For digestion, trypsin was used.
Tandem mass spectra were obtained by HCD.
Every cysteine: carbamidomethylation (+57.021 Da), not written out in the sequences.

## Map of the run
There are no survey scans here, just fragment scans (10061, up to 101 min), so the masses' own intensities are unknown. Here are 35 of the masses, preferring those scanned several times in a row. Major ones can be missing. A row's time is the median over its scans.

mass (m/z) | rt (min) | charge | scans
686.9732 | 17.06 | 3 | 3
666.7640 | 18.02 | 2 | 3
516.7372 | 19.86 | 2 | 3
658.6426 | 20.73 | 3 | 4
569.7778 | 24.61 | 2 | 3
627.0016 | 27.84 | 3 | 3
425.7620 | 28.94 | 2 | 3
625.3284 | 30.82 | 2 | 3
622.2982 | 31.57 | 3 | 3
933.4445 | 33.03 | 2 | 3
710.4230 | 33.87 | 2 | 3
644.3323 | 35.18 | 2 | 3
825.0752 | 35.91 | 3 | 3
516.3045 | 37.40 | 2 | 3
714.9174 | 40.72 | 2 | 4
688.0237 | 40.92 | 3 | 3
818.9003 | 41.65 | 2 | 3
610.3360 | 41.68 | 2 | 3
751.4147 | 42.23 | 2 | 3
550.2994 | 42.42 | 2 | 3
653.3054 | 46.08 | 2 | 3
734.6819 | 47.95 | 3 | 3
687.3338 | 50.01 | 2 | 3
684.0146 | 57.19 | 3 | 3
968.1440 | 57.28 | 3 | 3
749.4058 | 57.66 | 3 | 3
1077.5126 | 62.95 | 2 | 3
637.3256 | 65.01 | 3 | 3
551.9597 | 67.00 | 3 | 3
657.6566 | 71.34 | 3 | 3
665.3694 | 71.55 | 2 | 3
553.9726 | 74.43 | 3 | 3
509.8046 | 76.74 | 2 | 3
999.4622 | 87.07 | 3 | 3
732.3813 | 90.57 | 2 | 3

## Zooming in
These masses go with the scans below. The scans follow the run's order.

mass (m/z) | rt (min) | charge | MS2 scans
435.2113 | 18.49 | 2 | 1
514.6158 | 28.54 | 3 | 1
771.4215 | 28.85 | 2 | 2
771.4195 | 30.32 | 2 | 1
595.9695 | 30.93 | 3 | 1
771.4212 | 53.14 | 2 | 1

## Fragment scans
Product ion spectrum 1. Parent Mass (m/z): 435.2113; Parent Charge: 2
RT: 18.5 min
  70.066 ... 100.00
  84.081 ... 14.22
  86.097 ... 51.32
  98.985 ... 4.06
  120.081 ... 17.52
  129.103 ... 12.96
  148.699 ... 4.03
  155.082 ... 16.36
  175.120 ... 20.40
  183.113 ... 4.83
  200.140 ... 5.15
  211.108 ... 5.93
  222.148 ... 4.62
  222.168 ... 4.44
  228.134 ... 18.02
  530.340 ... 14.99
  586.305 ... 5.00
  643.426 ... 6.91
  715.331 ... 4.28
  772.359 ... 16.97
Candidate: PGETFYR
Probability: 98%
Ion assignments:
- 70.066: immonium P
- 120.081: immonium F
- 155.082: b2+
- 175.120: y1+
- 586.305: y4+
- 715.331: y5+
- 772.359: y6+

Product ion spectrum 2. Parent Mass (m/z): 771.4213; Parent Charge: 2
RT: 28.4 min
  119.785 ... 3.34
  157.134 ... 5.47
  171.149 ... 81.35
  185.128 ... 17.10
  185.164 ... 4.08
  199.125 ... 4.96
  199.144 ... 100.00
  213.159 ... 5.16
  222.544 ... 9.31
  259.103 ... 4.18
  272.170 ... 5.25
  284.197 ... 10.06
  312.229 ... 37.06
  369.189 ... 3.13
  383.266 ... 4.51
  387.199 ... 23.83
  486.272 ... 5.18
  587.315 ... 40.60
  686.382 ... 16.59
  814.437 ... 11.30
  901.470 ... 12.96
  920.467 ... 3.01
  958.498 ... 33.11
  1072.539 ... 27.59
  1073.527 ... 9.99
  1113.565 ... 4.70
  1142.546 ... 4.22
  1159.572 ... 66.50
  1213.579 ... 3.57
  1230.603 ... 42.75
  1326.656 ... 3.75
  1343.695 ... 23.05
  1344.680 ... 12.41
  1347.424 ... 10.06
Candidate: VVLASNGSQVTVS[+27.9949]PR
Probability: 90%
Ion assignments:
- 157.134: internal LA-CO
- 171.149: a2+
- 185.128: internal LA
- 185.164: internal VL-CO
- 199.144: b2+
- 213.159: internal VL
- 259.103: internal SNG
- 272.170: y2+
- 284.197: internal VLA
- 312.229: b3+
- 369.189: y3-H2O+
- 383.266: b4+
- 387.199: y3+
- 486.272: y4+
- 587.315: y5+
- 686.382: y6+
- 814.437: y7+
- 901.470: y8+
- 958.498: y9+
- 1072.539: y10+
- 1142.546: y11-NH3+
- 1159.572: y11+
- 1213.579: y12-NH3+
- 1230.603: y12+
- 1326.656: y13-NH3+
- 1343.695: y13+

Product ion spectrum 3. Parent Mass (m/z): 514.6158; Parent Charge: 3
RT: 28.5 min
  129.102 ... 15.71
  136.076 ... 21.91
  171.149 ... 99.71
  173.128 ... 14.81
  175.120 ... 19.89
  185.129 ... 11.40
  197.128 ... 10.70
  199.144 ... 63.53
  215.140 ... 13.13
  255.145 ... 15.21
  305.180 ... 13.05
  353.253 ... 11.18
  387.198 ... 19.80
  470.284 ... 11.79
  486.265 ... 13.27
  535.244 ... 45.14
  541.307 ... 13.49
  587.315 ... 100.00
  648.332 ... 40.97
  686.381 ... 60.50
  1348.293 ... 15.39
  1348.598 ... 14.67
Candidate: VVLASNGSQVTVS[+27.9949]PR
Probability: 40%
Ion assignments:
- 171.149: a2+
- 175.120: y1+
- 185.129: internal LA
- 199.144: b2+
- 255.145: y2-NH3+
- 387.198: y3+
- 486.265: y4+
- 587.315: y5+
- 686.381: y6+

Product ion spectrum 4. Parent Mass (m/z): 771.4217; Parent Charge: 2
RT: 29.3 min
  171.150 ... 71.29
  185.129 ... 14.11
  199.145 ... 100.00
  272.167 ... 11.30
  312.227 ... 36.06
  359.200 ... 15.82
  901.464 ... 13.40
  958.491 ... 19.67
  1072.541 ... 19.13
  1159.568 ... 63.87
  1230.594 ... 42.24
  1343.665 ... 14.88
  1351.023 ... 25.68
Candidate: VVLASNGS[+27.9949]QVTVSPR
Probability: 45%
Runners-up: VVLASNGSQVT[+27.9949]VSPR, probability 35%
Ion assignments (top candidate):
- 171.150: a2+
- 185.129: internal LA
- 199.145: b2+
- 272.167: y2+
- 312.227: b3+
- 359.200: y3+
- 901.464: y8+
- 958.491: y9+
- 1072.541: y10+
- 1159.568: y11+
- 1230.594: y12+
- 1343.665: y13+

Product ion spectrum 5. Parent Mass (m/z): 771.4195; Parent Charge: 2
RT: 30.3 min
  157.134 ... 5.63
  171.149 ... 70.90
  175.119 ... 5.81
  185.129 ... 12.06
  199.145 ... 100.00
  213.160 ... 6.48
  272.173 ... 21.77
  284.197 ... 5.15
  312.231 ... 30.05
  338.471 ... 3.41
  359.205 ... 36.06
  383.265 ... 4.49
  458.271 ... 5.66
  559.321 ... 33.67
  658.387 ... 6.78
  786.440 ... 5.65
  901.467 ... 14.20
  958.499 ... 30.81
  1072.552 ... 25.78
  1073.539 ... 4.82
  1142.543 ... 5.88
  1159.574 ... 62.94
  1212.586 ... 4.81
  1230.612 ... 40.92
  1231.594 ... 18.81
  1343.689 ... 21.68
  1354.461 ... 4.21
The same precursor as scan 2, but 2 min later. A modification may sit on another residue here, which would move the fragments between the two sites. Recurring here: that scan's b4+, y2+, y8+, y9+, y10+, y11+, y12+ and y13+.
Candidate: VVLASNGS[+27.9949]QVTVSPR
Probability: 90%
Ion assignments:
- 157.134: internal LA-CO
- 171.149: a2+
- 175.119: y1+
- 185.129: internal LA
- 199.145: b2+
- 213.160: internal VL
- 272.173: y2+
- 284.197: internal VLA
- 312.231: b3+
- 359.205: y3+
- 383.265: b4+
- 458.271: y4+
- 559.321: y5+
- 658.387: y6+
- 786.440: y7+
- 901.467: y8+
- 958.499: y9+
- 1072.552: y10+
- 1142.543: y11-NH3+
- 1159.574: y11+
- 1212.586: y12-H2O+
- 1230.612: y12+
- 1343.689: y13+

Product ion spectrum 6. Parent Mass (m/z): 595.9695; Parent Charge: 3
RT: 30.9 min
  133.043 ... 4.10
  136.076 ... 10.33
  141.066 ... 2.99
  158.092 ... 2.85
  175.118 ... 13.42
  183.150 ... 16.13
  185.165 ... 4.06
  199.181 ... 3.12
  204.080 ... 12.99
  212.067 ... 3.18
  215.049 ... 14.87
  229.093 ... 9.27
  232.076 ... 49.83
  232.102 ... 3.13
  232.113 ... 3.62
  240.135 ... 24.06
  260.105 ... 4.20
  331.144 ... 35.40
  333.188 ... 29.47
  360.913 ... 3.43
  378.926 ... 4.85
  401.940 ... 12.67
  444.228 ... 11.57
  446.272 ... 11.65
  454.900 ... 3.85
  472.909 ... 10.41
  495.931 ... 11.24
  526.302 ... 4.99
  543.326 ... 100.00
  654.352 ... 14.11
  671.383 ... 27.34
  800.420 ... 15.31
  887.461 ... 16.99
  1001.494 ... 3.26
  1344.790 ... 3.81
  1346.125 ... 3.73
Candidate: ACVILNNNSEQPIGTR
Probability: 99%
Ion assignments:
- 133.043: immonium C(cam)
- 158.092: y1-NH3+
- 175.118: y1+
- 204.080: a2+
- 229.093: internal NN
- 232.076: b2+
- 232.113: internal CV-CO
- 260.105: internal CV
- 331.144: b3+
- 333.188: y3+
- 444.228: b4+
- 446.272: y4+
- 526.302: y5-NH3+
- 543.326: y5+
- 654.352: y6-NH3+
- 671.383: y6+
- 800.420: y7+
- 887.461: y8+
- 1001.494: y9+

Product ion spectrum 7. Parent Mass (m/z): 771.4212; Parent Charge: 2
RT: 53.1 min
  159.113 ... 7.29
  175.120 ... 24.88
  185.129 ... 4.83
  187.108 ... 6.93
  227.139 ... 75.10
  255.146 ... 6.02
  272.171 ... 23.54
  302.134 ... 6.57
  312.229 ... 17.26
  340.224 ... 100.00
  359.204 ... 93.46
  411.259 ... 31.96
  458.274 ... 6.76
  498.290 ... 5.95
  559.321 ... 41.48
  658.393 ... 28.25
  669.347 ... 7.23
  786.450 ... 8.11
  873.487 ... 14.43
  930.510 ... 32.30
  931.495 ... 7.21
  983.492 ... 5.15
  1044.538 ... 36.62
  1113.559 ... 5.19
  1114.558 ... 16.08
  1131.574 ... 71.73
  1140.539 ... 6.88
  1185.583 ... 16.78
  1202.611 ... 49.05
Same precursor as scan 5, but 23 min later. A modification may sit on another residue here, which would move the fragments between the two sites. Recurring here: that scan's y1+, y2+, y3+, y4+, y5+, y6+ and y7+.
Candidate: [+27.9949]-VVLASNGSQVTVSPR
Probability: 90%
Ion assignments:
- 159.113: internal VS-CO
- 175.120: y1+
- 185.129: internal LA
- 187.108: internal VS
- 227.139: b2+
- 255.146: y2-NH3+
- 272.171: y2+
- 312.229: a3+
- 340.224: b3+
- 359.204: y3+
- 411.259: b4+
- 458.274: y4+
- 498.290: b5+
- 559.321: y5+
- 658.393: y6+
- 669.347: b7+
- 786.450: y7+
- 873.487: y8+
- 930.510: y9+
- 1044.538: y10+
- 1113.559: y11-H2O+
- 1114.558: y11-NH3+
- 1131.574: y11+
- 1185.583: y12-NH3+
- 1202.611: y12+

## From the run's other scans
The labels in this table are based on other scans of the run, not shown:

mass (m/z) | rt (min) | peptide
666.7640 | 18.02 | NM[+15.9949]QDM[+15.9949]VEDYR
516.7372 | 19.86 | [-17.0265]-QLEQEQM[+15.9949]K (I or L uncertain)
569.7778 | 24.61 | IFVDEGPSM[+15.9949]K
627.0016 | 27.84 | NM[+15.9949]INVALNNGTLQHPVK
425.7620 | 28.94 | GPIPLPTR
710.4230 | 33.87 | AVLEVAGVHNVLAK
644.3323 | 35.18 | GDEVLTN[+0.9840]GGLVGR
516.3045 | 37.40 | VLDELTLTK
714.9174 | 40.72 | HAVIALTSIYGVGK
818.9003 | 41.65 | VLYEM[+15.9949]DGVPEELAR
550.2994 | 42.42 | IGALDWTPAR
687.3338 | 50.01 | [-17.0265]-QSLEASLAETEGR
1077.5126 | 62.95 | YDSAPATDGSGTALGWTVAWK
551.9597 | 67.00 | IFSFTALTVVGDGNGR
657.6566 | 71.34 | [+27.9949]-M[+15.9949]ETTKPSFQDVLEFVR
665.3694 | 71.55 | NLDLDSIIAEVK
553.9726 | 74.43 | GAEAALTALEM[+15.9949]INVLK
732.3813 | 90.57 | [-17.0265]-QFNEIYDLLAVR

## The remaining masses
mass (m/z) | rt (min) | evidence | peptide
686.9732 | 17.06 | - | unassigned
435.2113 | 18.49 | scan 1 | PGETFYR
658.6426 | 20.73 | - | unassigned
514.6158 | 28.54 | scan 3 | VVLASNGSQVTVS[+27.9949]PR (only a guess)
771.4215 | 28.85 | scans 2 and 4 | VVLASNGSQVTVS[+27.9949]PR
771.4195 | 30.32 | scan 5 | VVLASNGS[+27.9949]QVTVSPR
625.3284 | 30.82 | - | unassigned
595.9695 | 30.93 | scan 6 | ACVILNNNSEQPIGTR
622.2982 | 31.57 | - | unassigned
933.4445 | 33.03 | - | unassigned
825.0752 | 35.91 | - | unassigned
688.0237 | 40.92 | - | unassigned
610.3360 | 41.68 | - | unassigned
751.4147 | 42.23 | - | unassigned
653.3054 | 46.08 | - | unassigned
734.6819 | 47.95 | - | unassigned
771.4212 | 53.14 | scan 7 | [+27.9949]-VVLASNGSQVTVSPR
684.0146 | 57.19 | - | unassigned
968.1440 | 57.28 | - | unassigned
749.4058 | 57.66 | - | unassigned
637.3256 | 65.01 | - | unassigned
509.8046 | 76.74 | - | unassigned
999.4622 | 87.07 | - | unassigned